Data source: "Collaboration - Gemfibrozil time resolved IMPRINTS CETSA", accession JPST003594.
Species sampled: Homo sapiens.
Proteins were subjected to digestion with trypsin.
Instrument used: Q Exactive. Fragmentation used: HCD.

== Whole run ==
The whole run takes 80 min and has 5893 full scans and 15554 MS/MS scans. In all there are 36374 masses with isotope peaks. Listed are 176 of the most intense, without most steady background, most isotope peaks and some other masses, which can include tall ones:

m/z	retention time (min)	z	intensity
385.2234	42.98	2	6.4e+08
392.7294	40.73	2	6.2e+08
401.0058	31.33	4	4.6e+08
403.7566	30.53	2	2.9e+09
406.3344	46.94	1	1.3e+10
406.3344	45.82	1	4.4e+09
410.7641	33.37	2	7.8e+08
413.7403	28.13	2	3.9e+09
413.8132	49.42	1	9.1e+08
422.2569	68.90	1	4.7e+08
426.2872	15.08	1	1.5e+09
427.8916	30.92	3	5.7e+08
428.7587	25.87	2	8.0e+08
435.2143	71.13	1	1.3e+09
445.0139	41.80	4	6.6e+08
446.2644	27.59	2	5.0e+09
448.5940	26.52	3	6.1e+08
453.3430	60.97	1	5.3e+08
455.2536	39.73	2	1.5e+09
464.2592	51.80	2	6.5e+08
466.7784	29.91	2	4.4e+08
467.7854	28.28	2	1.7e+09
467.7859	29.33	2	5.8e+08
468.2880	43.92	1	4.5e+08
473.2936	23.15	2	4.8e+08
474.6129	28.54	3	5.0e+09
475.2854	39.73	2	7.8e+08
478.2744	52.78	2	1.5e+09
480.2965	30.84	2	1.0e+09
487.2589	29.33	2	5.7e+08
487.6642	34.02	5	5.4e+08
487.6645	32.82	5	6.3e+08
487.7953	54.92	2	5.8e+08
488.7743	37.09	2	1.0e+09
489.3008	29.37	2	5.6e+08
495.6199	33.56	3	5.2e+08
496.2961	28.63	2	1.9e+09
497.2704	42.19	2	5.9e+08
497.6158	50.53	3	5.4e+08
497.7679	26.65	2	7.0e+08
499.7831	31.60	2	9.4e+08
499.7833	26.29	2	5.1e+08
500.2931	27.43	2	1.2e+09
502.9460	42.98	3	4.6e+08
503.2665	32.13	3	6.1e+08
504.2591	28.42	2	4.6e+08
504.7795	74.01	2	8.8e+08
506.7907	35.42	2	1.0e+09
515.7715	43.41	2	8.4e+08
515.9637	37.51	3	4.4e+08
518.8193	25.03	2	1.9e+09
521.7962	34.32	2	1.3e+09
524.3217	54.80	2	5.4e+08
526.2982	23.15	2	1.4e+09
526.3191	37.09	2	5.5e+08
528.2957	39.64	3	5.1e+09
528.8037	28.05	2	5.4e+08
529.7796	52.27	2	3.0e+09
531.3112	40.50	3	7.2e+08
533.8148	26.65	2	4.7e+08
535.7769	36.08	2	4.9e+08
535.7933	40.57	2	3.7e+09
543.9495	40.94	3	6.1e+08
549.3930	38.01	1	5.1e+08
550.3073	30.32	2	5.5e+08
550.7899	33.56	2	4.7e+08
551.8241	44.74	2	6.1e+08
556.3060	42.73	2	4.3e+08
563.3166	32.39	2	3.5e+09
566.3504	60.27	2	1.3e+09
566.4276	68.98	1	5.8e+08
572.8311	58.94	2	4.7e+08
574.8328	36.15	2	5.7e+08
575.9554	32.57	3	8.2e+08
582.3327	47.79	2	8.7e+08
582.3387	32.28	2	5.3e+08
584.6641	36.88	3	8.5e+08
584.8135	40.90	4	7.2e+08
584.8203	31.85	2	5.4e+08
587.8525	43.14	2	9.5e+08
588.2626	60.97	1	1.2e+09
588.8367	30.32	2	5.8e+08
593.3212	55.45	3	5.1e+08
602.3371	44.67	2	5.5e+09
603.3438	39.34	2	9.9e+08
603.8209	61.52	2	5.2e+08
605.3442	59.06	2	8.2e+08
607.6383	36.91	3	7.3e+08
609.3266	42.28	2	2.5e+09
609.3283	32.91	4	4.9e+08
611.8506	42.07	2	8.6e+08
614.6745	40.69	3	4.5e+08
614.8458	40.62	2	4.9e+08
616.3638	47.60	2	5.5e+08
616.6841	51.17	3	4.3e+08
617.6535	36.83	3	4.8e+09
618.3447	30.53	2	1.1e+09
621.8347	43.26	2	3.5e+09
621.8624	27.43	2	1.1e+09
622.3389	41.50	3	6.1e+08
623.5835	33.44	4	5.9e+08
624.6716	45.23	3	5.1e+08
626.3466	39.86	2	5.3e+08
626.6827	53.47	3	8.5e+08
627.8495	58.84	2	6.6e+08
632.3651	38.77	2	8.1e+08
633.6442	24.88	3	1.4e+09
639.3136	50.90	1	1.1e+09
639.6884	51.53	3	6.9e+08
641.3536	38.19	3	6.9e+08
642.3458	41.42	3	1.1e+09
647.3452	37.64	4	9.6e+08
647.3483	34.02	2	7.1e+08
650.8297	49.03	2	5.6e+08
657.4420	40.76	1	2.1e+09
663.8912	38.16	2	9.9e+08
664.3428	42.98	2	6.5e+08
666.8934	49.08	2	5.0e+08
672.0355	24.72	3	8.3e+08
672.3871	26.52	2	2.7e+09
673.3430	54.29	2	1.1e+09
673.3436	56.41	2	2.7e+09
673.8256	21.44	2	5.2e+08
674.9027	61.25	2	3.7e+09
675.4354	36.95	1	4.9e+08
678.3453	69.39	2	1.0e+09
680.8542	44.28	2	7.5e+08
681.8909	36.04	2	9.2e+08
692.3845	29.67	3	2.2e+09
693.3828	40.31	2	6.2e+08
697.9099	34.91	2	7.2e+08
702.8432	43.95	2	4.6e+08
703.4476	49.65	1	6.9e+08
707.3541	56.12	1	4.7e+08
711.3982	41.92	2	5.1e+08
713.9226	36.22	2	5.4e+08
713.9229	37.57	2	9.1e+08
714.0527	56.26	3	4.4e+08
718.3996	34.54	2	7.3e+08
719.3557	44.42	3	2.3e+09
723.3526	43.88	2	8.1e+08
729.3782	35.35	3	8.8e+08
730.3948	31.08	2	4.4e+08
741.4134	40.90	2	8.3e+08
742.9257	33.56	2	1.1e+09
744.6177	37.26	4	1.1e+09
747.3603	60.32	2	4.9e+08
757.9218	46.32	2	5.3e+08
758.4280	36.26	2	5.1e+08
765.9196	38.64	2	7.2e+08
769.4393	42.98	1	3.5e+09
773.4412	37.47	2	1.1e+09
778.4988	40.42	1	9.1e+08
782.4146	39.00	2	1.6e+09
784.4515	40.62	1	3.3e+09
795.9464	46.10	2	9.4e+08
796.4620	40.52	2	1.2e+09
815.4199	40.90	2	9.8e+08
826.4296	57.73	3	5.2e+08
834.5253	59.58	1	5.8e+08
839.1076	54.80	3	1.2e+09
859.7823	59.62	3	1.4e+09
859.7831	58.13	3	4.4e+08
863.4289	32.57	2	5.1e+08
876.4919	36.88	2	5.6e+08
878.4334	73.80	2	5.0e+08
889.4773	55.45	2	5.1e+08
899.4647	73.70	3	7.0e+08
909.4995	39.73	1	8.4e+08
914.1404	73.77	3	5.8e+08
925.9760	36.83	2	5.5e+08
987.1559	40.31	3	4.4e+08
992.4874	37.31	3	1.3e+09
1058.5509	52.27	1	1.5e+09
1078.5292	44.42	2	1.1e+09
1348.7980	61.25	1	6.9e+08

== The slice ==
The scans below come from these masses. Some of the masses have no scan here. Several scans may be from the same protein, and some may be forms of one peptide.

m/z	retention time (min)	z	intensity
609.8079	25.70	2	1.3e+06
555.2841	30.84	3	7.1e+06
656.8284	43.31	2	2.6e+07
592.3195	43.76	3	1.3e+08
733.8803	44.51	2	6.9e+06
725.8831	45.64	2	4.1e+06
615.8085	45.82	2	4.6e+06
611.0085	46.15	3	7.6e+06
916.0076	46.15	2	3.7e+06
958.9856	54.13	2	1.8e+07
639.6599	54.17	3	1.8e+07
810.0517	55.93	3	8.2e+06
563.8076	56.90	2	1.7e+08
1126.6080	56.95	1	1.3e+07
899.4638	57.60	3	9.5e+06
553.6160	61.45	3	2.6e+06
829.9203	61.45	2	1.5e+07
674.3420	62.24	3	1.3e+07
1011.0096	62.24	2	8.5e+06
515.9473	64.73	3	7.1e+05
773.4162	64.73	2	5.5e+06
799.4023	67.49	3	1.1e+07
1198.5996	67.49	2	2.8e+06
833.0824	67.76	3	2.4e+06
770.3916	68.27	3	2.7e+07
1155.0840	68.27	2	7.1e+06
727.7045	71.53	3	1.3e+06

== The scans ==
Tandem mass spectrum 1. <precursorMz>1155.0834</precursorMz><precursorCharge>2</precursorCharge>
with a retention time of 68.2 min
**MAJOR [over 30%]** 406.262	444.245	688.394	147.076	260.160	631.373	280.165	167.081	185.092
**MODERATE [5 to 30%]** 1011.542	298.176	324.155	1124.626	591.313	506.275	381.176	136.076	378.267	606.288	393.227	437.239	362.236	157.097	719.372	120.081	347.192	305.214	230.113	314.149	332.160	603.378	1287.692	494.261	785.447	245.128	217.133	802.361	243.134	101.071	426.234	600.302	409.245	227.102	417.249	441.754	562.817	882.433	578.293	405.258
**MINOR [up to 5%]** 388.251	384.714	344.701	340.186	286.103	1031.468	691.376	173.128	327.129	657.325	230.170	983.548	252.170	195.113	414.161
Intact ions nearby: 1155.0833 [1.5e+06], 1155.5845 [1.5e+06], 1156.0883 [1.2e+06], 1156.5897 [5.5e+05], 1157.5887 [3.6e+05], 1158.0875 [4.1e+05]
Leading candidate: [TMTpro]-TPQGPPEIYSDTQFPSLQ - 99%
Protein: Protein CDV3 homolog (CDV3, Q9UKY7)
Assigned peaks: 101.071 imm(Q); 120.081 imm(F); 136.076 imm(Y); 147.076 y1; 157.097 internal PS-CO; 167.081 internal PS-H2O; 185.092 internal PS; 195.113 internal PP; 217.133 internal FP-CO; 227.102 internal PE; 230.113 internal TQ; 243.134 y2-NH3; 245.128 internal FP; 260.160 y2; 280.165 internal PSL-H2O; 298.176 internal PSL; 305.214 whole tag; 314.149 internal FPS-H2O; 324.155 internal PPE; 332.160 internal FPS; 340.186 internal PEI; 347.192 y3; 378.267 a1; 381.176 internal GPPE; 406.262 b1; 426.234 y4-H2O; 437.239 internal PPEI; 444.245 y4; 591.313 y5; 600.302 internal PPEIY; 603.378 a3; 606.288 internal PQGPPE; 631.373 b3; 688.394 b4; 719.372 y6; 785.447 b5; 983.548 a7; 1011.542 b7; 1124.626 b8; 1287.692 b9

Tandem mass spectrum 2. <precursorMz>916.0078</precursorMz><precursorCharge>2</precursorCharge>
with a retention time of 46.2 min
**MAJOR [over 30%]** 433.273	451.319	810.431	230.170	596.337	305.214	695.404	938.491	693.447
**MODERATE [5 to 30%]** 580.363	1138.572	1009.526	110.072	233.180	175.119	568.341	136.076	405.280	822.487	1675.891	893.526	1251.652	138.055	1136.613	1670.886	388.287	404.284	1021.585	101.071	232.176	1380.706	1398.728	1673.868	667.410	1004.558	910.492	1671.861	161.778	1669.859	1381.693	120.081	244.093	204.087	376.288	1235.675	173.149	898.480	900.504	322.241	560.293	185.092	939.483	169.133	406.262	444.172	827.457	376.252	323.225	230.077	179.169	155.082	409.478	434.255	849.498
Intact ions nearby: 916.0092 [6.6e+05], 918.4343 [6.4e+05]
Leading candidate: [TMTpro]-QYVDQAELEK[TMTpro] - 99%
Protein: Hydroxymethylglutaryl-CoA synthase, cytoplasmic (HMGCS1, Q01581)
Assigned peaks: 101.071 imm(Q); 136.076 imm(Y); 244.093 internal DQ; 305.214 whole tag; 405.280 a1; 433.273 b1; 444.172 internal DQAE; 451.319 y1; 560.293 y7-NH3²⁺; 568.341 a2; 580.363 y2; 596.337 b2; 667.410 a3; 693.447 y3; 695.404 b3; 810.431 b4; 822.487 y4; 893.526 y5; 910.492 a5; 938.491 b5; 1004.558 y6-NH3; 1009.526 b6; 1021.585 y6; 1136.613 y7; 1138.572 b7; 1235.675 y8; 1251.652 b8; 1380.706 b9

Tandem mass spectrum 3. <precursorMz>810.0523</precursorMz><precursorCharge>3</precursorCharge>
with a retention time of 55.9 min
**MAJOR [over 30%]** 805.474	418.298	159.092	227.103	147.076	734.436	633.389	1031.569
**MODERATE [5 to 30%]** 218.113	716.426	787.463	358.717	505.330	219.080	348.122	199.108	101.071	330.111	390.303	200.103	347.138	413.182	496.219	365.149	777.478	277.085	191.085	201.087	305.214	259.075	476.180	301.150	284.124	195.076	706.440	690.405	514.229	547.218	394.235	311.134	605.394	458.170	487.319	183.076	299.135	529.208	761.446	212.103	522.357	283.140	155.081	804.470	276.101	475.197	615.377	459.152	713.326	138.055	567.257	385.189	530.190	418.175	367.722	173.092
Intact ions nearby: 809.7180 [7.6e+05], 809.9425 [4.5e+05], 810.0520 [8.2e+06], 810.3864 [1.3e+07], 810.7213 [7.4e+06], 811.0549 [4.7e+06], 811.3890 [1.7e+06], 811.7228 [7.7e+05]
Leading candidate: [TMTpro]-ISQTAPEWTAQAM[Oxidation]EAQM[Oxidation]AQ - 98%
Protein: COP9 signalosome complex subunit 4 (COPS4, Q9BT78)
Assigned peaks: 101.071 imm(Q); 147.076 y1; 155.081 internal TA-H2O; 159.092 imm(W); 173.092 internal TA; 191.085 internal AM[Oxidation]-CO; 199.108 internal PE-CO; 200.103 y2-H2O; 201.087 y2-NH3; 218.113 y2; 219.080 internal AM[Oxidation]; 227.103 internal PE; 259.075 internal M[Oxidation]E-H2O; 276.101 internal QM[Oxidation]; 277.085 internal M[Oxidation]E; 301.150 y3-CH4SO; 305.214 whole tag; 347.138 y3-H2O; 348.122 y3-NH3; 365.149 y3; 390.303 a1; 413.182 internal PEW; 418.175 internal AQAM[Oxidation]; 418.298 b1; 475.197 y4-H2O; 476.180 y4-NH3; 487.319 b2-H2O; 505.330 b2; 514.229 internal PEWT; 547.218 y5-NH3; 605.394 a3; 615.377 b3-H2O; 633.389 b3; 706.440 a4; 713.326 internal PEWTAQ; 716.426 b4-H2O; 734.436 b4; 777.478 a5; 787.463 b5-H2O; 805.474 b5; 1031.569 b7

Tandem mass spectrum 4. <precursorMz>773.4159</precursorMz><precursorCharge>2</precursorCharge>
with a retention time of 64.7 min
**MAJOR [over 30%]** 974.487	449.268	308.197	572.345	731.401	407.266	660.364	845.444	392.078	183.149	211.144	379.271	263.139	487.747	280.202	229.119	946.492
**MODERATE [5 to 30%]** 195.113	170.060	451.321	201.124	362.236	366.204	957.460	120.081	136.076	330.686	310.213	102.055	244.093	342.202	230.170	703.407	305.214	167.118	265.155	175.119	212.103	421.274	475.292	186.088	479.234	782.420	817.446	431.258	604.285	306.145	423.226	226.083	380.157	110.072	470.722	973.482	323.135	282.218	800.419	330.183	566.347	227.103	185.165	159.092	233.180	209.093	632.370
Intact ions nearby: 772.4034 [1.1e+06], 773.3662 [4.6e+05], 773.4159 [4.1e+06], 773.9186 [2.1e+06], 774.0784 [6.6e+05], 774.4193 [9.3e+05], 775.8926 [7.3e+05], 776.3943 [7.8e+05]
Leading candidate: [TMTpro]-GSPNANEPPLVF - 99%
Protein: Cytosol aminopeptidase (LAP3, P28838)
Assigned peaks: 102.055 imm(E); 120.081 imm(F); 265.155 y2; 305.214 whole tag; 308.197 internal PPL; 310.213 internal PLV; 362.236 b1; 407.266 internal PPLV; 421.274 a2; 431.258 b2-H2O; 449.268 b2; 475.292 y4; 572.345 y5; 632.370 a4; 660.364 b4; 703.407 a5; 731.401 b5; 817.446 a6; 845.444 b6; 946.492 a7; 957.460 b7-NH3; 974.487 b7

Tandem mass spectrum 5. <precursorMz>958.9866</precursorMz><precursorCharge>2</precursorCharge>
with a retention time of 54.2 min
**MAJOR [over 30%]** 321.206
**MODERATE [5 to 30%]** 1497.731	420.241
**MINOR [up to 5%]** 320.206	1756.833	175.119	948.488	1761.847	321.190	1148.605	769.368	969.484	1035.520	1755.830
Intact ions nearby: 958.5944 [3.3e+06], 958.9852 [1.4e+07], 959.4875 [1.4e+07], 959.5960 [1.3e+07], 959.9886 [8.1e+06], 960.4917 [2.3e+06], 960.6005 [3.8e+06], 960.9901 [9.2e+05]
Leading candidate: [TMTpro]-N[Deamidated]GYELSPTAAANFTR - 90%
Protein: Proteasome subunit beta type-2 (PSMB2, P49721)
Assigned peaks: 175.119 y1; 420.241 b1; 769.368 b4; 948.488 y9; 969.484 b6; 1035.520 y10; 1148.605 y11; 1497.731 y14

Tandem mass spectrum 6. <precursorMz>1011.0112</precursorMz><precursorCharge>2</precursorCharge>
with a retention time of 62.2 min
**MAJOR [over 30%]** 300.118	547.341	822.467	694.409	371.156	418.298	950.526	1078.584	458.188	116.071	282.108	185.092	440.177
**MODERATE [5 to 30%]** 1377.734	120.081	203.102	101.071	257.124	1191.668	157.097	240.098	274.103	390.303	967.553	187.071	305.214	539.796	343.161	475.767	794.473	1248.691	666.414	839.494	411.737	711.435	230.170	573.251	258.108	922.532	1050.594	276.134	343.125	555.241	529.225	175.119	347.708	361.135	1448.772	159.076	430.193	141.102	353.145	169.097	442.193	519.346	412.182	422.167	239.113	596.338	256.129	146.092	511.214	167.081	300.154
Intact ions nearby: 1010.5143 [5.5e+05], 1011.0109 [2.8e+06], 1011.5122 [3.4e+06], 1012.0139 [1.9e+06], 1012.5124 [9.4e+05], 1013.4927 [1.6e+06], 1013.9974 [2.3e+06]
Leading candidate: [TMTpro]-LEFQQQLGEAPSDASP - 99%
Protein: Bublin coiled-coil protein (BBLN, Q9BUW7)
Assigned peaks: 101.071 imm(Q); 116.071 y1; 120.081 imm(F); 141.102 internal AP-CO; 159.076 internal AS; 169.097 internal AP; 185.092 y2-H2O; 187.071 internal GE; 203.102 y2; 240.098 internal GEA-H2O; 256.129 y3-H2O; 257.124 internal QQ; 258.108 internal GEA; 274.103 internal SDA; 276.134 internal FQ; 282.108 internal PSD-H2O; 300.118 internal PSD; 300.154 internal LGE; 305.214 whole tag; 361.135 internal SDAS; 371.156 y4-H2O; 390.303 a1; 418.298 b1; 458.188 y5-H2O; 519.346 a2; 547.341 b2; 555.241 y6-H2O; 573.251 y6; 666.414 a3; 694.409 b3; 794.473 a4; 822.467 b4; 922.532 a5; 950.526 b5; 1050.594 a6; 1078.584 b6; 1191.668 b7; 1248.691 b8; 1377.734 b9; 1448.772 b10

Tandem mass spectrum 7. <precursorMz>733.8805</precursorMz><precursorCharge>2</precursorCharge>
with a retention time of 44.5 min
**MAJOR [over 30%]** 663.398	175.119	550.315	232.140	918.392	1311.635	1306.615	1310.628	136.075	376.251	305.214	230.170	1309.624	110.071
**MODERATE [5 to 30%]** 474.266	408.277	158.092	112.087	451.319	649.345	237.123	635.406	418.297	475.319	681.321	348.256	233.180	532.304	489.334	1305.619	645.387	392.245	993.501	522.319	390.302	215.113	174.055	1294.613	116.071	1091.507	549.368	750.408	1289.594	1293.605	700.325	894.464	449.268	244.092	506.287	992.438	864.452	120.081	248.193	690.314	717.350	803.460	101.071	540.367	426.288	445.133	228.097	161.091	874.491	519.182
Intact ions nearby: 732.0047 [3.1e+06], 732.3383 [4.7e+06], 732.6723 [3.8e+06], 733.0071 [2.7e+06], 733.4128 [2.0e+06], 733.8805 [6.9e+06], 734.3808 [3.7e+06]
Leading candidate: [TMTpro]-AVGW[Dioxidation]NELEGR - 90%
Protein: Pterin-4-alpha-carbinolamine dehydratase (PCBD1, P61457)
Assigned peaks: 112.087 imm(R-NH3); 158.092 y1-NH3; 175.119 y1; 215.113 y2-NH3; 232.140 y2; 305.214 whole tag; 348.256 a1; 376.251 b1; 474.266 y4; 475.319 b2; 519.182 internal GW[Dioxidation]NE; 700.325 y6-NH3; 717.350 y6; 750.408 b4; 864.452 b5; 918.392 y7-NH3; 992.438 y8; 993.501 b6; 1091.507 y9

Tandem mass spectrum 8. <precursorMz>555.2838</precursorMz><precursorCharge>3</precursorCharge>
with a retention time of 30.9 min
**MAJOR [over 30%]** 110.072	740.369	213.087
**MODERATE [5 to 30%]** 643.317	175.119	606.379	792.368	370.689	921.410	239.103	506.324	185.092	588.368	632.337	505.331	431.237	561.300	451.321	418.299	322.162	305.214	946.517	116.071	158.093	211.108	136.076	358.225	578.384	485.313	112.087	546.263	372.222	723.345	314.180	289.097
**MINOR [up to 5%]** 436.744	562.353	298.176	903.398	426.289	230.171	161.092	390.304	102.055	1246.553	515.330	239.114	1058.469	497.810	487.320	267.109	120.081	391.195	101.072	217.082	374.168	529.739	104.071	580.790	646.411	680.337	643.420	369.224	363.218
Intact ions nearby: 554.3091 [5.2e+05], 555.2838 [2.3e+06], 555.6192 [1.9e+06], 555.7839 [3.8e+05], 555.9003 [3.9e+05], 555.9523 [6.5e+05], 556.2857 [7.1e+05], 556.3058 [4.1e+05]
Leading candidate: [TMTpro]-LSTHEC[Carbamidomethyl]AGLSER - 99%
Protein: Pterin-4-alpha-carbinolamine dehydratase (PCBD1, P61457)
Assigned peaks: 102.055 imm(E); 110.072 imm(H); 112.087 imm(R-NH3); 158.093 y1-NH3; 175.119 y1; 217.082 internal SE; 239.114 internal TH; 267.109 internal HE; 289.097 internal C[Carbamidomethyl]AG; 305.214 whole tag; 363.218 b4-H2O²⁺; 372.222 b4²⁺; 374.168 y3-NH3; 390.304 a1; 391.195 y3; 418.299 b1; 436.744 b5²⁺; 487.320 b2-H2O; 505.331 b2; 529.739 y9²⁺; 561.300 y5; 578.384 a3; 580.790 b8²⁺; 588.368 b3-H2O; 606.379 b3; 632.337 y6; 792.368 y7; 903.398 y8-H2O; 921.410 y8; 1058.469 y9; 1246.553 y11

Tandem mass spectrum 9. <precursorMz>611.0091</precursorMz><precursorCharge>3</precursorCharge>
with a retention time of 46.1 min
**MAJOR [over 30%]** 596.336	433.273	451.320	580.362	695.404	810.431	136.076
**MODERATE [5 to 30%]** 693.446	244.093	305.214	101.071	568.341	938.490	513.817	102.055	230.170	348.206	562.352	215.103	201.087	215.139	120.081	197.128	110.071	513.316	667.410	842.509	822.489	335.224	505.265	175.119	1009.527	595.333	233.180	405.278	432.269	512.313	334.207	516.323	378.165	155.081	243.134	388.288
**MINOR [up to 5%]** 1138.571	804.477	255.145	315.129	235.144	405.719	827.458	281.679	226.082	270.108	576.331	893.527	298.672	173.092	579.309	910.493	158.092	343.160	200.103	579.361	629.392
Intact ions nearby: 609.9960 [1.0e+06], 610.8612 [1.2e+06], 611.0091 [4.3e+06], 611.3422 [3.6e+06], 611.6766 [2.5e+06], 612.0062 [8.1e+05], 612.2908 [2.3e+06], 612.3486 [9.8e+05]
Same neutral mass as scan 2, at another charge and at about the same time. Shared peaks include that scan's b5, b6, b7, y1, y2, y3, y4 and y5.
Leading candidate: [TMTpro]-QYVDQAELEK[TMTpro] - 99%
Protein: Hydroxymethylglutaryl-CoA synthase, cytoplasmic (HMGCS1, Q01581)
Assigned peaks: 101.071 imm(Q); 102.055 imm(E); 136.076 imm(Y); 173.092 internal AE-CO; 200.103 internal QA; 201.087 internal AE; 215.103 internal VD; 215.139 internal EL-CO; 243.134 internal EL; 244.093 internal DQ; 281.679 y2-H2O²⁺; 305.214 whole tag; 315.129 internal DQA; 343.160 internal VDQ; 378.165 internal YVD; 405.278 a1; 433.273 b1; 451.320 y1; 562.352 y2-H2O; 568.341 a2; 579.309 b2-NH3; 580.362 y2; 596.336 b2; 667.410 a3; 693.446 y3; 695.404 b3; 804.477 y4-H2O; 810.431 b4; 822.489 y4; 893.527 y5; 910.493 a5; 938.490 b5; 1009.527 b6; 1138.571 b7

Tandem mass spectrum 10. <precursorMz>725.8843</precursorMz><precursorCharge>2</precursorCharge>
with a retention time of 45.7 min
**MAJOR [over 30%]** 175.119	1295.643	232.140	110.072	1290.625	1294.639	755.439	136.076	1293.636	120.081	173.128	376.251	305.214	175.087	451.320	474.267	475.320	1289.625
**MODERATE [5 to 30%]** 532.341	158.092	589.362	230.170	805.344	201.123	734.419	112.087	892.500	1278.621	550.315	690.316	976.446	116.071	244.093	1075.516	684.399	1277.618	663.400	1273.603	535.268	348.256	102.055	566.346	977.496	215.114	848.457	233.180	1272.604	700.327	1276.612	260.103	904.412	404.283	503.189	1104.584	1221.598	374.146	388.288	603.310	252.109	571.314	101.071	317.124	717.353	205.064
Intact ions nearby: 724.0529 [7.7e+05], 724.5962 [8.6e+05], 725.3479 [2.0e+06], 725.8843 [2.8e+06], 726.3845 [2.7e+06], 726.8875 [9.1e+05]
Relative to scan 7, the neutral mass is about 15.99 Da lighter. Recurring here: that scan's b1, b2, y1, y2, y4 and y6. Shifted by that mass: scan 7's b4 to 734.419, b5 to 848.457, b6 to 977.496, y8 to 976.446, y9 to 1075.516.
Leading candidate: [TMTpro]-AVGW[Oxidation]NELEGR - 90%
Protein: Pterin-4-alpha-carbinolamine dehydratase (PCBD1, P61457)
Assigned peaks: 102.055 imm(E); 112.087 imm(R-NH3); 158.092 y1-NH3; 175.119 y1; 215.114 y2-NH3; 232.140 y2; 305.214 whole tag; 348.256 a1; 374.146 internal GW[Oxidation]N; 376.251 b1; 474.267 y4; 475.320 b2; 503.189 internal GW[Oxidation]NE; 532.341 b3; 603.310 y5; 700.327 y6-NH3; 717.353 y6; 734.419 b4; 848.457 b5; 976.446 y8; 977.496 b6; 1075.516 y9

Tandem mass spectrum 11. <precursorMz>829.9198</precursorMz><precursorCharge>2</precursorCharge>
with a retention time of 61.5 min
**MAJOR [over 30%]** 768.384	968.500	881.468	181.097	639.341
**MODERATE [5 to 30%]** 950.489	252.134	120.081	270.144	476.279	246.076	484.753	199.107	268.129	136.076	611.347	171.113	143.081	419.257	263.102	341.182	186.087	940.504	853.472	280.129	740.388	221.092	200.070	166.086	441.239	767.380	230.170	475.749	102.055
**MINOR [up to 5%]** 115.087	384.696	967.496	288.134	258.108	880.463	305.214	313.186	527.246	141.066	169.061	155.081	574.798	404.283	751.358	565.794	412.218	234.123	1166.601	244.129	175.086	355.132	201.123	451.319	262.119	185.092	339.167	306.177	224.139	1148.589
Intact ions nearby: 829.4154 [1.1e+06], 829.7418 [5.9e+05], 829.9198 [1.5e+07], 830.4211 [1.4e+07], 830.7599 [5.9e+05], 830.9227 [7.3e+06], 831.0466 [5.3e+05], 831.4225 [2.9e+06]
Leading candidate: [TMTpro]-NGYELSPTAAANF - 99%
Protein: Proteasome subunit beta type-2 (PSMB2, P49721)
Assigned peaks: 102.055 imm(E); 115.087 internal AA-CO; 120.081 imm(F); 136.076 imm(Y); 143.081 internal AA; 166.086 y1; 171.113 internal PT-CO; 181.097 internal PT-H2O; 185.092 internal SP; 186.087 internal AN; 199.107 internal PT; 201.123 internal LS; 221.092 internal GY; 244.129 internal TAA; 252.134 internal PTA-H2O; 262.119 y2-H2O; 263.102 y2-NH3; 270.144 internal PTA; 280.129 y2; 305.214 whole tag; 341.182 internal PTAA; 412.218 internal PTAAA; 419.257 b1; 476.279 b2; 611.347 a3; 639.341 b3; 740.388 a4; 751.358 b4-NH3; 768.384 b4; 853.472 a5; 881.468 b5; 940.504 a6; 950.489 b6-H2O; 968.500 b6; 1148.589 b8-H2O; 1166.601 b8

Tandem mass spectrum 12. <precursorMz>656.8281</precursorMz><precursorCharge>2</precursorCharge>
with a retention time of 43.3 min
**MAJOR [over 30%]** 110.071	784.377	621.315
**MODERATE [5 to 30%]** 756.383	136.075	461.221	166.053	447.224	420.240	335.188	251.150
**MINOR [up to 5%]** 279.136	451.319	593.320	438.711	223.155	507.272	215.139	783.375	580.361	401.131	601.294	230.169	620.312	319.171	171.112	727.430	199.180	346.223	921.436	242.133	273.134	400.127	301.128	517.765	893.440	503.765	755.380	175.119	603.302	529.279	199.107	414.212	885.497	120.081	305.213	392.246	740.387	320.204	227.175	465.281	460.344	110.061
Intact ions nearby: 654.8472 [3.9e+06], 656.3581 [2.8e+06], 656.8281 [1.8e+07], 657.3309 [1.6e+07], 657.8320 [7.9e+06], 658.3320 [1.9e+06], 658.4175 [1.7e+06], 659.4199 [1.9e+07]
Leading candidate: [TMTpro]-DSNYHLLM[Oxidation] - 99%
Protein: Glutamate dehydrogenase 1, mitochondrial (GLUD1, P00367)
Assigned peaks: 110.071 imm(H); 136.075 imm(Y); 166.053 y1; 199.180 internal LL-CO; 215.139 y2-CH4SO; 223.155 internal HL-CO; 227.175 internal LL; 251.150 internal HL; 273.134 internal YH-CO; 279.136 y2; 301.128 internal YH; 305.213 whole tag; 392.246 a1; 414.212 internal YHL; 420.240 b1; 461.221 b5²⁺; 465.281 y4-CH4SO; 507.272 b2; 517.765 b6²⁺; 529.279 y4; 593.320 a3; 603.302 b3-H2O; 621.315 b3; 756.383 a4; 784.377 b4; 893.440 a5; 921.436 b5

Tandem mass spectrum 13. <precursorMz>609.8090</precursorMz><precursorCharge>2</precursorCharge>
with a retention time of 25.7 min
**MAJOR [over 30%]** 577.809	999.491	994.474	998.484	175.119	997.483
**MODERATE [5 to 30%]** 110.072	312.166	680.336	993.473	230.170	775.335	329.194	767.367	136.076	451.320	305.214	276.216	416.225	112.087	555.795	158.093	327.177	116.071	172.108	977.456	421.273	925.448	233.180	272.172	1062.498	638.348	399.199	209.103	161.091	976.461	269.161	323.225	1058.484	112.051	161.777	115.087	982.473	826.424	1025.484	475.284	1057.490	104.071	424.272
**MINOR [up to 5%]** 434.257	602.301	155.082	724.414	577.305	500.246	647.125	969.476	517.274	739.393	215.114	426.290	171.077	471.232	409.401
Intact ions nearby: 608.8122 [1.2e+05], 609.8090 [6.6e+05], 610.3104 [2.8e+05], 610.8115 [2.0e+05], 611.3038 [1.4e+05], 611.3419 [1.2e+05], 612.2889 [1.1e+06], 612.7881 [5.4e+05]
Leading candidate: [TMTpro]-M[Oxidation]SYTSPGR - 99%
Protein: Adenomatous polyposis coli protein (APC, P25054)
Assigned peaks: 112.087 imm(R-NH3); 136.076 imm(Y); 158.093 y1-NH3; 175.119 y1; 215.114 y2-NH3; 305.214 whole tag; 312.166 y3-NH3; 329.194 y3; 399.199 y4-NH3; 416.225 y4; 475.284 b2-CH4SO; 500.246 y5-NH3; 517.274 y5; 577.809 precursor-CH4SO²⁺; 638.348 b3-CH4SO; 680.336 y6; 739.393 b4-CH4SO; 767.367 y7; 826.424 b5-CH4SO; 969.476 b6-H2O

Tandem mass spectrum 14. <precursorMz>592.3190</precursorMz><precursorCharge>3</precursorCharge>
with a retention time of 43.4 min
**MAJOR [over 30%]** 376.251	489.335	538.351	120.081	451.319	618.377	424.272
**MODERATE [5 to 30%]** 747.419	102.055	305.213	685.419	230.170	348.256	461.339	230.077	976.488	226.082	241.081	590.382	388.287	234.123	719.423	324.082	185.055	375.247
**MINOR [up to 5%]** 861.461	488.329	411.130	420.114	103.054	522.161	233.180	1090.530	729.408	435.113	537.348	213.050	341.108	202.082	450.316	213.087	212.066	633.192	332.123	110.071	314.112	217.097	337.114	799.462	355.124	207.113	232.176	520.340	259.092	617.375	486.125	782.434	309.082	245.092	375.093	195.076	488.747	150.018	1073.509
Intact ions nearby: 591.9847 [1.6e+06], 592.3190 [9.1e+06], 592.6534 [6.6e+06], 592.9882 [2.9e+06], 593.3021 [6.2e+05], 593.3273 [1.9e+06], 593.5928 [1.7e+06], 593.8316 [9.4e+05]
Leading candidate: [TMTpro]-AIEENN[Deamidated]NFSK[TMTpro] - 70%; else [TMTpro]-ALEENN[Deamidated]NFSK[TMTpro] - 25%
Protein: Stathmin (STMN1, P16949) (or a close relative)
Assigned peaks, taking the likeliest candidate: 102.055 imm(E); 120.081 imm(F); 202.082 internal NN[Deamidated]-CO; 230.077 internal NN[Deamidated]; 241.081 internal EE-H2O; 259.092 internal EE; 305.213 whole tag; 348.256 a1; 376.251 b1; 451.319 y1; 461.339 a2; 489.335 b2; 520.340 y2-H2O; 538.351 y2; 590.382 a3; 618.377 b3; 685.419 y3; 719.423 a4; 729.408 b4-H2O; 747.419 b4; 782.434 y4-NH3; 799.462 y4; 861.461 b5; 976.488 b6; 1073.509 b7-NH3; 1090.530 b7

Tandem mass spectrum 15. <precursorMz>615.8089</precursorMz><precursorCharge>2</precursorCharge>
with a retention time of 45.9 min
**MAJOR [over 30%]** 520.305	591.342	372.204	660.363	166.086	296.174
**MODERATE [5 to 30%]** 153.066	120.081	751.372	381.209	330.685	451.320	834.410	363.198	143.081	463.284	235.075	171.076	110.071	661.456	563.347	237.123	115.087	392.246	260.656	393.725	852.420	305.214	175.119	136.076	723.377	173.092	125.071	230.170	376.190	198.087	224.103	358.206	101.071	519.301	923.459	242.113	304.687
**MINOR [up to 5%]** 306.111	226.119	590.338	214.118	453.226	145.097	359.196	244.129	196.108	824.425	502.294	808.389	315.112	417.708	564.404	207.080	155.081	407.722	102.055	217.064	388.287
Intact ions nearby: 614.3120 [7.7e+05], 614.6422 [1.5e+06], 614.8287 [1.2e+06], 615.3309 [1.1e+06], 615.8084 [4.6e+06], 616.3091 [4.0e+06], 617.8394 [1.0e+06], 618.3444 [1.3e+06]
Leading candidate: [TMTpro]-SAGAC[Carbamidomethyl]TAAAF - 99%
Protein: Cytosol aminopeptidase (LAP3, P28838)
Assigned peaks: 115.087 internal AA-CO; 120.081 imm(F); 143.081 internal AA; 145.097 internal TA-CO; 155.081 internal TA-H2O; 166.086 y1; 173.092 internal TA; 214.118 internal AAA; 226.119 internal TAA-H2O; 237.123 y2; 244.129 internal TAA; 305.214 whole tag; 392.246 b1; 463.284 b2; 502.294 b3-H2O; 520.305 b3; 563.347 a4; 591.342 b4; 723.377 a5; 751.372 b5; 824.425 a6; 834.410 b6-H2O; 852.420 b6; 923.459 b7

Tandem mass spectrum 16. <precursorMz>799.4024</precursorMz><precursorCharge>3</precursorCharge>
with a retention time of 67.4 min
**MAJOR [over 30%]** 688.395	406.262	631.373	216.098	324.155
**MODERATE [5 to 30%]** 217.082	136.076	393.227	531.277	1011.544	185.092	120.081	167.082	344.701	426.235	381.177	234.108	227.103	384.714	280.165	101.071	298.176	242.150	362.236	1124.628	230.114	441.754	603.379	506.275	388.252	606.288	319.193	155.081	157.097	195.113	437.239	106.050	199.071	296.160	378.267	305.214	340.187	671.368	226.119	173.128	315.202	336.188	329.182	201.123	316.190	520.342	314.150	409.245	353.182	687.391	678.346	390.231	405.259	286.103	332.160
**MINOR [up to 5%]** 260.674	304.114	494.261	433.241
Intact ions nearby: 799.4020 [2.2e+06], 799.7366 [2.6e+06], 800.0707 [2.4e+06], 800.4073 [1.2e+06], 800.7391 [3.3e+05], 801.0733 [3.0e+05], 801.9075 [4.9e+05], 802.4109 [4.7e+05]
Against scan 1, the neutral mass is about 87.03 Da heavier. Recurring here: that scan's b1, b3, b4, b7 and b8. Moved by the same mass: that scan's y1 to 234.108 (y2 here), y4 to 531.277 (y5 here), y5 to 678.346 (y6 here).
Leading candidate: [TMTpro]-TPQGPPEIYSDTQFPSLQS - 99%
Protein: Protein CDV3 homolog (CDV3, Q9UKY7)
Assigned peaks: 101.071 imm(Q); 106.050 y1; 120.081 imm(F); 136.076 imm(Y); 155.081 internal GP; 157.097 internal PS-CO; 167.082 internal PS-H2O; 173.128 internal SL-CO; 185.092 internal PS; 195.113 internal PP; 201.123 internal SL; 216.098 y2-H2O; 217.082 y2-NH3; 226.119 internal PQ; 227.103 internal PE; 230.114 internal TQ; 234.108 y2; 242.150 internal LQ; 280.165 internal PSL-H2O; 286.103 internal SDT-H2O; 298.176 internal PSL; 304.114 internal SDT; 305.214 whole tag; 314.150 internal FPS-H2O; 324.155 internal PPE; 329.182 y3-H2O; 332.160 internal FPS; 340.187 internal PEI; 378.267 a1; 381.177 internal GPPE; 406.262 b1; 426.235 internal PSLQ; 437.239 internal PPEI; 531.277 y5; 603.379 a3; 606.288 internal PQGPPE; 631.373 b3; 671.368 b4-NH3; 678.346 y6; 688.395 b4; 1011.544 b7; 1124.628 b8

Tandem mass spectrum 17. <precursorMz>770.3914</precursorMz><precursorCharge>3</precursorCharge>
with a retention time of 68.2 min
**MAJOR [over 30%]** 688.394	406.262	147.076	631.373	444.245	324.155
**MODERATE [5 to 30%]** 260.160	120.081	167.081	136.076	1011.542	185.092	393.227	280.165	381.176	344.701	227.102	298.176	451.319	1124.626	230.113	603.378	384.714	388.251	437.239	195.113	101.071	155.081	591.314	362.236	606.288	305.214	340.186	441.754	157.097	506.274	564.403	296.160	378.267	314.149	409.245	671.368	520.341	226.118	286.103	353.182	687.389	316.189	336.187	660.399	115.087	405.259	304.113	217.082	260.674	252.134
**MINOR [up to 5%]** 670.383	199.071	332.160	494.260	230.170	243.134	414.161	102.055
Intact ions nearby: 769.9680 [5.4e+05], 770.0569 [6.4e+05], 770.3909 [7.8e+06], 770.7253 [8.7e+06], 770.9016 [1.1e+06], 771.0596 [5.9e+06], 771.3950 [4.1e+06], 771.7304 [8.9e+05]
The same neutral mass as scan 1, in a different charge state and at about the same time. The peaks in common include that scan's b3, b4, b7, b8, y1, y2, y4 and y5.
Leading candidate: [TMTpro]-TPQGPPEIYSDTQFPSLQ - 99%
Protein: Protein CDV3 homolog (CDV3, Q9UKY7)
Assigned peaks: 101.071 imm(Q); 102.055 imm(E); 120.081 imm(F); 136.076 imm(Y); 147.076 y1; 155.081 internal GP; 157.097 internal PS-CO; 167.081 internal PS-H2O; 185.092 internal PS; 195.113 internal PP; 199.071 internal DT-H2O; 217.082 internal DT; 226.118 internal PQ; 227.102 internal PE; 230.113 internal TQ; 243.134 y2-NH3; 252.134 internal GPP; 260.160 y2; 280.165 internal PSL-H2O; 286.103 internal SDT-H2O; 298.176 internal PSL; 304.113 internal SDT; 305.214 whole tag; 314.149 internal FPS-H2O; 324.155 internal PPE; 332.160 internal FPS; 340.186 internal PEI; 378.267 a1; 381.176 internal GPPE; 406.262 b1; 437.239 internal PPEI; 444.245 y4; 591.314 y5; 603.378 a3; 606.288 internal PQGPPE; 631.373 b3; 660.399 a4; 670.383 b4-H2O; 671.368 b4-NH3; 688.394 b4; 1011.542 b7; 1124.626 b8

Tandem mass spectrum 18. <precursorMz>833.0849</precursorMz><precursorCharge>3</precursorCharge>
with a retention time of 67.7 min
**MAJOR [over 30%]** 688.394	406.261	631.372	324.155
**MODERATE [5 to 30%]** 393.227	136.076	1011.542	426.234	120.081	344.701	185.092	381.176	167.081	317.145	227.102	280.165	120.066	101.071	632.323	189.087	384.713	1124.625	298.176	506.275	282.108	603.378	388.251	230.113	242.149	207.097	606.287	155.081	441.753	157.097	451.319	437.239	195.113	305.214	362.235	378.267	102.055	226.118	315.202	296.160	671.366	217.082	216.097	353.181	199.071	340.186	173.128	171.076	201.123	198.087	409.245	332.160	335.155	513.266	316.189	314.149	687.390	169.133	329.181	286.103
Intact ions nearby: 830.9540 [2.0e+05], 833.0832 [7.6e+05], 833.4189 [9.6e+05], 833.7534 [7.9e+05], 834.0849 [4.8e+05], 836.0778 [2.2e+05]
Compared with scan 16, the neutral mass is about 101.05 Da heavier. Shared peaks include that scan's b1, b3, b4, b7 and b8. Shifted by that mass: scan 16's y1 to 207.097 (y2 here), y2 to 335.155 (y3 here), y5 to 632.323 (y6 here).
Leading candidate: [TMTpro]-TPQGPPEIYSDTQFPSLQST - 90%
Protein: Protein CDV3 homolog (CDV3, Q9UKY7)
Assigned peaks: 101.071 imm(Q); 102.055 y1-H2O; 120.066 y1; 120.081 imm(F); 136.076 imm(Y); 155.081 internal GP; 157.097 internal PS-CO; 167.081 internal PS-H2O; 173.128 internal SL-CO; 185.092 internal PS; 189.087 y2-H2O; 195.113 internal PP; 198.087 internal QS-H2O; 199.071 internal DT-H2O; 201.123 internal SL; 207.097 y2; 216.097 internal QS; 217.082 internal DT; 226.118 internal PQ; 227.102 internal PE; 230.113 internal TQ; 242.149 internal LQ; 280.165 internal PSL-H2O; 298.176 internal PSL; 305.214 whole tag; 314.149 internal FPS-H2O; 317.145 y3-H2O; 324.155 internal PPE; 329.181 internal SLQ; 332.160 internal FPS; 335.155 y3; 340.186 internal PEI; 378.267 a1; 381.176 internal GPPE; 406.261 b1; 426.234 internal PSLQ; 437.239 internal PPEI; 513.266 internal PSLQS; 603.378 a3; 606.287 internal PQGPPE; 631.372 b3; 632.323 y6; 671.366 b4-NH3; 688.394 b4; 1011.542 b7; 1124.625 b8

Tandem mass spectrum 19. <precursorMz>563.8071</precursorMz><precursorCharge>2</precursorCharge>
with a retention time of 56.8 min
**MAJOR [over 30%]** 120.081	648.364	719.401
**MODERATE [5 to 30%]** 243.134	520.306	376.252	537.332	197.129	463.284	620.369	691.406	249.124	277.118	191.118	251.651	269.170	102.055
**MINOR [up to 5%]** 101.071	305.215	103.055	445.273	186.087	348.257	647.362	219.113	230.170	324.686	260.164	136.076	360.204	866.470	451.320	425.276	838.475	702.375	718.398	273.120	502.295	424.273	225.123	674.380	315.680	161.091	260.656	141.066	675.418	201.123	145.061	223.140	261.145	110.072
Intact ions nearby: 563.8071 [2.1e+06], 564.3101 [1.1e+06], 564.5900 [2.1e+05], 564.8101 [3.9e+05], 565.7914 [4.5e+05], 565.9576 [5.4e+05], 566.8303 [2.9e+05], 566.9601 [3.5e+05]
Leading candidate: [TMTpro]-ASGQAFEL - 99%
Protein: Stathmin (STMN1, P16949) (or a close relative)
Assigned peaks: 101.071 imm(Q); 102.055 imm(E); 120.081 imm(F); 145.061 internal SG; 186.087 internal GQ; 191.118 internal AF-CO; 219.113 internal AF; 243.134 y2-H2O; 249.124 internal FE-CO; 261.145 y2; 273.120 internal SGQ; 277.118 internal FE; 305.215 whole tag; 348.257 a1; 376.252 b1; 445.273 b2-H2O; 463.284 b2; 502.295 b3-H2O; 520.306 b3; 620.369 a4; 648.364 b4; 691.406 a5; 702.375 b5-NH3; 719.401 b5; 838.475 a6; 866.470 b6

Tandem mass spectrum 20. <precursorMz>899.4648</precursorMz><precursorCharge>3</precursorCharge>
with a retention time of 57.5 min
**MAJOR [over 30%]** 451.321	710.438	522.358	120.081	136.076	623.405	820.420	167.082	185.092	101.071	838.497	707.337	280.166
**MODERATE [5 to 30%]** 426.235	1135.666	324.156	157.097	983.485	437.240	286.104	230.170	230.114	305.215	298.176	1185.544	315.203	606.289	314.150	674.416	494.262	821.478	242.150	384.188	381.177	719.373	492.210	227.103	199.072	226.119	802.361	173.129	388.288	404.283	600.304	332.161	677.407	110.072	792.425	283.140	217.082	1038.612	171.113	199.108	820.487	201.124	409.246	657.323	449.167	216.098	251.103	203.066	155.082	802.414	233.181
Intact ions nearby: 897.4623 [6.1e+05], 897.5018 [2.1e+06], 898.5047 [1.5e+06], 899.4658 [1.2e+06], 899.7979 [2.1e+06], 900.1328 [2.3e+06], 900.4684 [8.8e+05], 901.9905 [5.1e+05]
Leading candidate: TPQGPPEIYSDTQFPSLQSTAK[TMTpro] - 99%
Protein: Protein CDV3 homolog (CDV3, Q9UKY7)
Assigned peaks: 101.071 imm(Q); 120.081 imm(F); 136.076 imm(Y); 155.082 internal GP; 157.097 internal PS-CO; 167.082 internal PS-H2O; 171.113 a2; 173.129 internal SL-CO; 185.092 internal PS; 199.072 internal DT-H2O; 199.108 b2; 201.124 internal SL; 203.066 internal SD; 216.098 internal QS; 217.082 internal DT; 226.119 internal PQ; 227.103 internal PE; 230.114 internal TQ; 242.150 internal LQ; 251.103 internal YS; 280.166 internal PSL-H2O; 283.140 internal PQG; 298.176 internal PSL; 305.215 whole tag; 314.150 internal FPS-H2O; 324.156 internal PPE; 332.161 internal FPS; 381.177 internal GPPE; 384.188 b4; 426.235 internal PSLQ; 437.240 internal PPEI; 451.321 y1; 492.210 internal DTQF; 522.358 y2; 600.304 internal PPEIY; 606.289 internal PQGPPE; 623.405 y3; 707.337 b7; 710.438 y4; 792.425 a8; 802.414 b8-H2O; 820.420 b8; 820.487 y5-H2O; 821.478 y5-NH3; 838.497 y5; 983.485 b9; 1038.612 y7; 1135.666 y8; 1185.544 b11

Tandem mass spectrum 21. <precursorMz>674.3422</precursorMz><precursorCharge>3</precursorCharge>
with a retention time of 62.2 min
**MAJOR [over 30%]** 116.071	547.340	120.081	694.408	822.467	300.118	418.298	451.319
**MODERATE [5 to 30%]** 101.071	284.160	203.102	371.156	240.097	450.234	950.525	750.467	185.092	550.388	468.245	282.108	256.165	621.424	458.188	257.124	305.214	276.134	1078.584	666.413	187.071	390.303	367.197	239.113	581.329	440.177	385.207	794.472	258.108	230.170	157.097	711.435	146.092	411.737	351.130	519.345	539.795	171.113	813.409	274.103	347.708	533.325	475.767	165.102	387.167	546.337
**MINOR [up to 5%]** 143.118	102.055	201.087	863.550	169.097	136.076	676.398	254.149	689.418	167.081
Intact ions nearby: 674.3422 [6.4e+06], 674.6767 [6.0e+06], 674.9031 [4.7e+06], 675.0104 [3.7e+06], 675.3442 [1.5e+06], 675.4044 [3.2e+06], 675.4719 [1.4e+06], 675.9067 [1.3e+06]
The same neutral mass as scan 6, in a different charge state and at about the same time. Recurring here: that scan's b1, b2, b3, b4, b5, b6, y1 and y2.
Leading candidate: [TMTpro]-LEFQQQLGEAPSDASP - 99%
Protein: Bublin coiled-coil protein (BBLN, Q9BUW7)
Assigned peaks: 101.071 imm(Q); 102.055 imm(E); 116.071 y1; 120.081 imm(F); 143.118 internal LG-CO; 169.097 internal AP; 171.113 internal LG; 185.092 y2-H2O; 187.071 internal GE; 201.087 internal EA; 203.102 y2; 240.097 internal GEA-H2O; 257.124 internal QQ; 258.108 internal GEA; 274.103 internal SDA; 276.134 internal FQ; 282.108 internal PSD-H2O; 300.118 internal PSD; 305.214 whole tag; 371.156 y4-H2O; 390.303 a1; 418.298 b1; 458.188 y5-H2O; 519.345 a2; 547.340 b2; 666.413 a3; 676.398 b3-H2O; 694.408 b3; 794.472 a4; 822.467 b4; 950.525 b5; 1078.584 b6

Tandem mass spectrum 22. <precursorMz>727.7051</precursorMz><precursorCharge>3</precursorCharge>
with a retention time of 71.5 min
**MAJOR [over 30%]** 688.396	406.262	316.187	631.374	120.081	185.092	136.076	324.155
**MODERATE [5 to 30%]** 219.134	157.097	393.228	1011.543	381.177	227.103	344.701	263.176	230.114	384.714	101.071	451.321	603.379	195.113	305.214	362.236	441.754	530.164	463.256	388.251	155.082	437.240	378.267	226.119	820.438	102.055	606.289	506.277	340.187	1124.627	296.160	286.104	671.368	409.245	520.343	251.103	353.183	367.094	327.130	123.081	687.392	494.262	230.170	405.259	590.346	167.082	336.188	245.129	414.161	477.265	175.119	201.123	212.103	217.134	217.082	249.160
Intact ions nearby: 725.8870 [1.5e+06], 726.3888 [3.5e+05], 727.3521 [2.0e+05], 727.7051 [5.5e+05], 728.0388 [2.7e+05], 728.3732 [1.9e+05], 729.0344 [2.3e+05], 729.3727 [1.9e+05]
Compared with scan 1, the neutral mass is about 128.06 Da lighter. Recurring here: scan 1's b1, b3, b4, b7 and b8. Moved by the same mass: that scan's y3 to 219.134 (y2 here), y4 to 316.187 (y3 here), y5 to 463.256 (y4 here).
Leading candidate: [TMTpro]-TPQGPPEIYSDTQFPSL - 99%
Protein: Protein CDV3 homolog (CDV3, Q9UKY7)
Assigned peaks: 101.071 imm(Q); 102.055 imm(E); 120.081 imm(F); 136.076 imm(Y); 155.082 internal GP; 157.097 internal PS-CO; 167.082 internal PS-H2O; 185.092 internal PS; 195.113 internal PP; 201.123 y2-H2O; 212.103 internal TQ-H2O; 217.082 internal DT; 217.134 internal FP-CO; 219.134 y2; 226.119 internal PQ; 227.103 internal PE; 230.114 internal TQ; 245.129 internal FP; 251.103 internal YS; 305.214 whole tag; 316.187 y3; 324.155 internal PPE; 340.187 internal PEI; 378.267 a1; 381.177 internal GPPE; 406.262 b1; 437.240 internal PPEI; 463.256 y4; 603.379 a3; 606.289 internal PQGPPE; 631.374 b3; 671.368 b4-NH3; 688.396 b4; 1011.543 b7; 1124.627 b8

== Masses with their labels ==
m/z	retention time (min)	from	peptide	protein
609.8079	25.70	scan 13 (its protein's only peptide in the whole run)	[TMTpro]-M[Oxidation]SYTSPGR	APC (rests on one peptide)
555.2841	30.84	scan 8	[TMTpro]-LSTHEC[Carbamidomethyl]AGLSER	PCBD1
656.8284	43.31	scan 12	[TMTpro]-DSNYHLLM[Oxidation]	GLUD1
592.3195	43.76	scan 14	[TMTpro]-AIEENN[Deamidated]NFSK[TMTpro] (I or L uncertain)	STMN1 (or a close relative)
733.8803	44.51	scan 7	[TMTpro]-AVGW[Dioxidation]NELEGR	PCBD1
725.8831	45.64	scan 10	[TMTpro]-AVGW[Oxidation]NELEGR	PCBD1
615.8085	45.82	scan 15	[TMTpro]-SAGAC[Carbamidomethyl]TAAAF	LAP3
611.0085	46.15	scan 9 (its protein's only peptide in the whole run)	[TMTpro]-QYVDQAELEK[TMTpro]	HMGCS1 (rests on one peptide)
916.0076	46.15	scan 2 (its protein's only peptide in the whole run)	[TMTpro]-QYVDQAELEK[TMTpro]	HMGCS1 (rests on one peptide)
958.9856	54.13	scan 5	[TMTpro]-N[Deamidated]GYELSPTAAANFTR	PSMB2
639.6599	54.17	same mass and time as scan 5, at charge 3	[TMTpro]-N[Deamidated]GYELSPTAAANFTR	PSMB2
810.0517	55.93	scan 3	[TMTpro]-ISQTAPEWTAQAM[Oxidation]EAQM[Oxidation]AQ	COPS4
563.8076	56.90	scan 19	[TMTpro]-ASGQAFEL	STMN1 (or a close relative)
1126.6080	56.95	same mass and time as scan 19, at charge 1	[TMTpro]-ASGQAFEL	STMN1 (or a close relative)
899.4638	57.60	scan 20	TPQGPPEIYSDTQFPSLQSTAK[TMTpro]	CDV3
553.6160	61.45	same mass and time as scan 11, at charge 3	[TMTpro]-NGYELSPTAAANF	PSMB2
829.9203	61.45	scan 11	[TMTpro]-NGYELSPTAAANF	PSMB2
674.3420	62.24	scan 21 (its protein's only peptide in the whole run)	[TMTpro]-LEFQQQLGEAPSDASP	BBLN (rests on one peptide)
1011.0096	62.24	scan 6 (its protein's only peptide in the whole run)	[TMTpro]-LEFQQQLGEAPSDASP	BBLN (rests on one peptide)
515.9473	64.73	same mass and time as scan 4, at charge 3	[TMTpro]-GSPNANEPPLVF	LAP3
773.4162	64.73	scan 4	[TMTpro]-GSPNANEPPLVF	LAP3
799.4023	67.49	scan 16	[TMTpro]-TPQGPPEIYSDTQFPSLQS	CDV3
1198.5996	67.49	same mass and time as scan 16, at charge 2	[TMTpro]-TPQGPPEIYSDTQFPSLQS	CDV3
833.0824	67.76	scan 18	[TMTpro]-TPQGPPEIYSDTQFPSLQST	CDV3
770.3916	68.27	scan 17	[TMTpro]-TPQGPPEIYSDTQFPSLQ	CDV3
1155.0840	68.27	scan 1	[TMTpro]-TPQGPPEIYSDTQFPSLQ	CDV3
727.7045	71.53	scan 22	[TMTpro]-TPQGPPEIYSDTQFPSL	CDV3

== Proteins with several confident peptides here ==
- Scans 1, 16, 17, 18, 20 and 22: 5 peptides of Protein CDV3 homolog (CDV3, Q9UKY7). These scans cover residues 182-203 of its 258 residues.
- Scans 4 and 15: 2 peptides of Cytosol aminopeptidase (LAP3, P28838). These scans cover residues 268-279 and 458-467 of its 519 residues.
- Scans 5 and 11: 2 peptides of Proteasome subunit beta type-2 (PSMB2, P49721). These scans cover residues 71-85 of its 201 residues.
- Scans 7, 8 and 10: 2 peptides of Pterin-4-alpha-carbinolamine dehydratase (PCBD1, P61457). These scans cover residues 22-31 and 77-88 of its 104 residues.
- Scans 14 and 19: 2 peptides of Stathmin (STMN1, P16949). These scans cover residues 15-22 and 86-95 of its 149 residues. Each could also come from a close relative.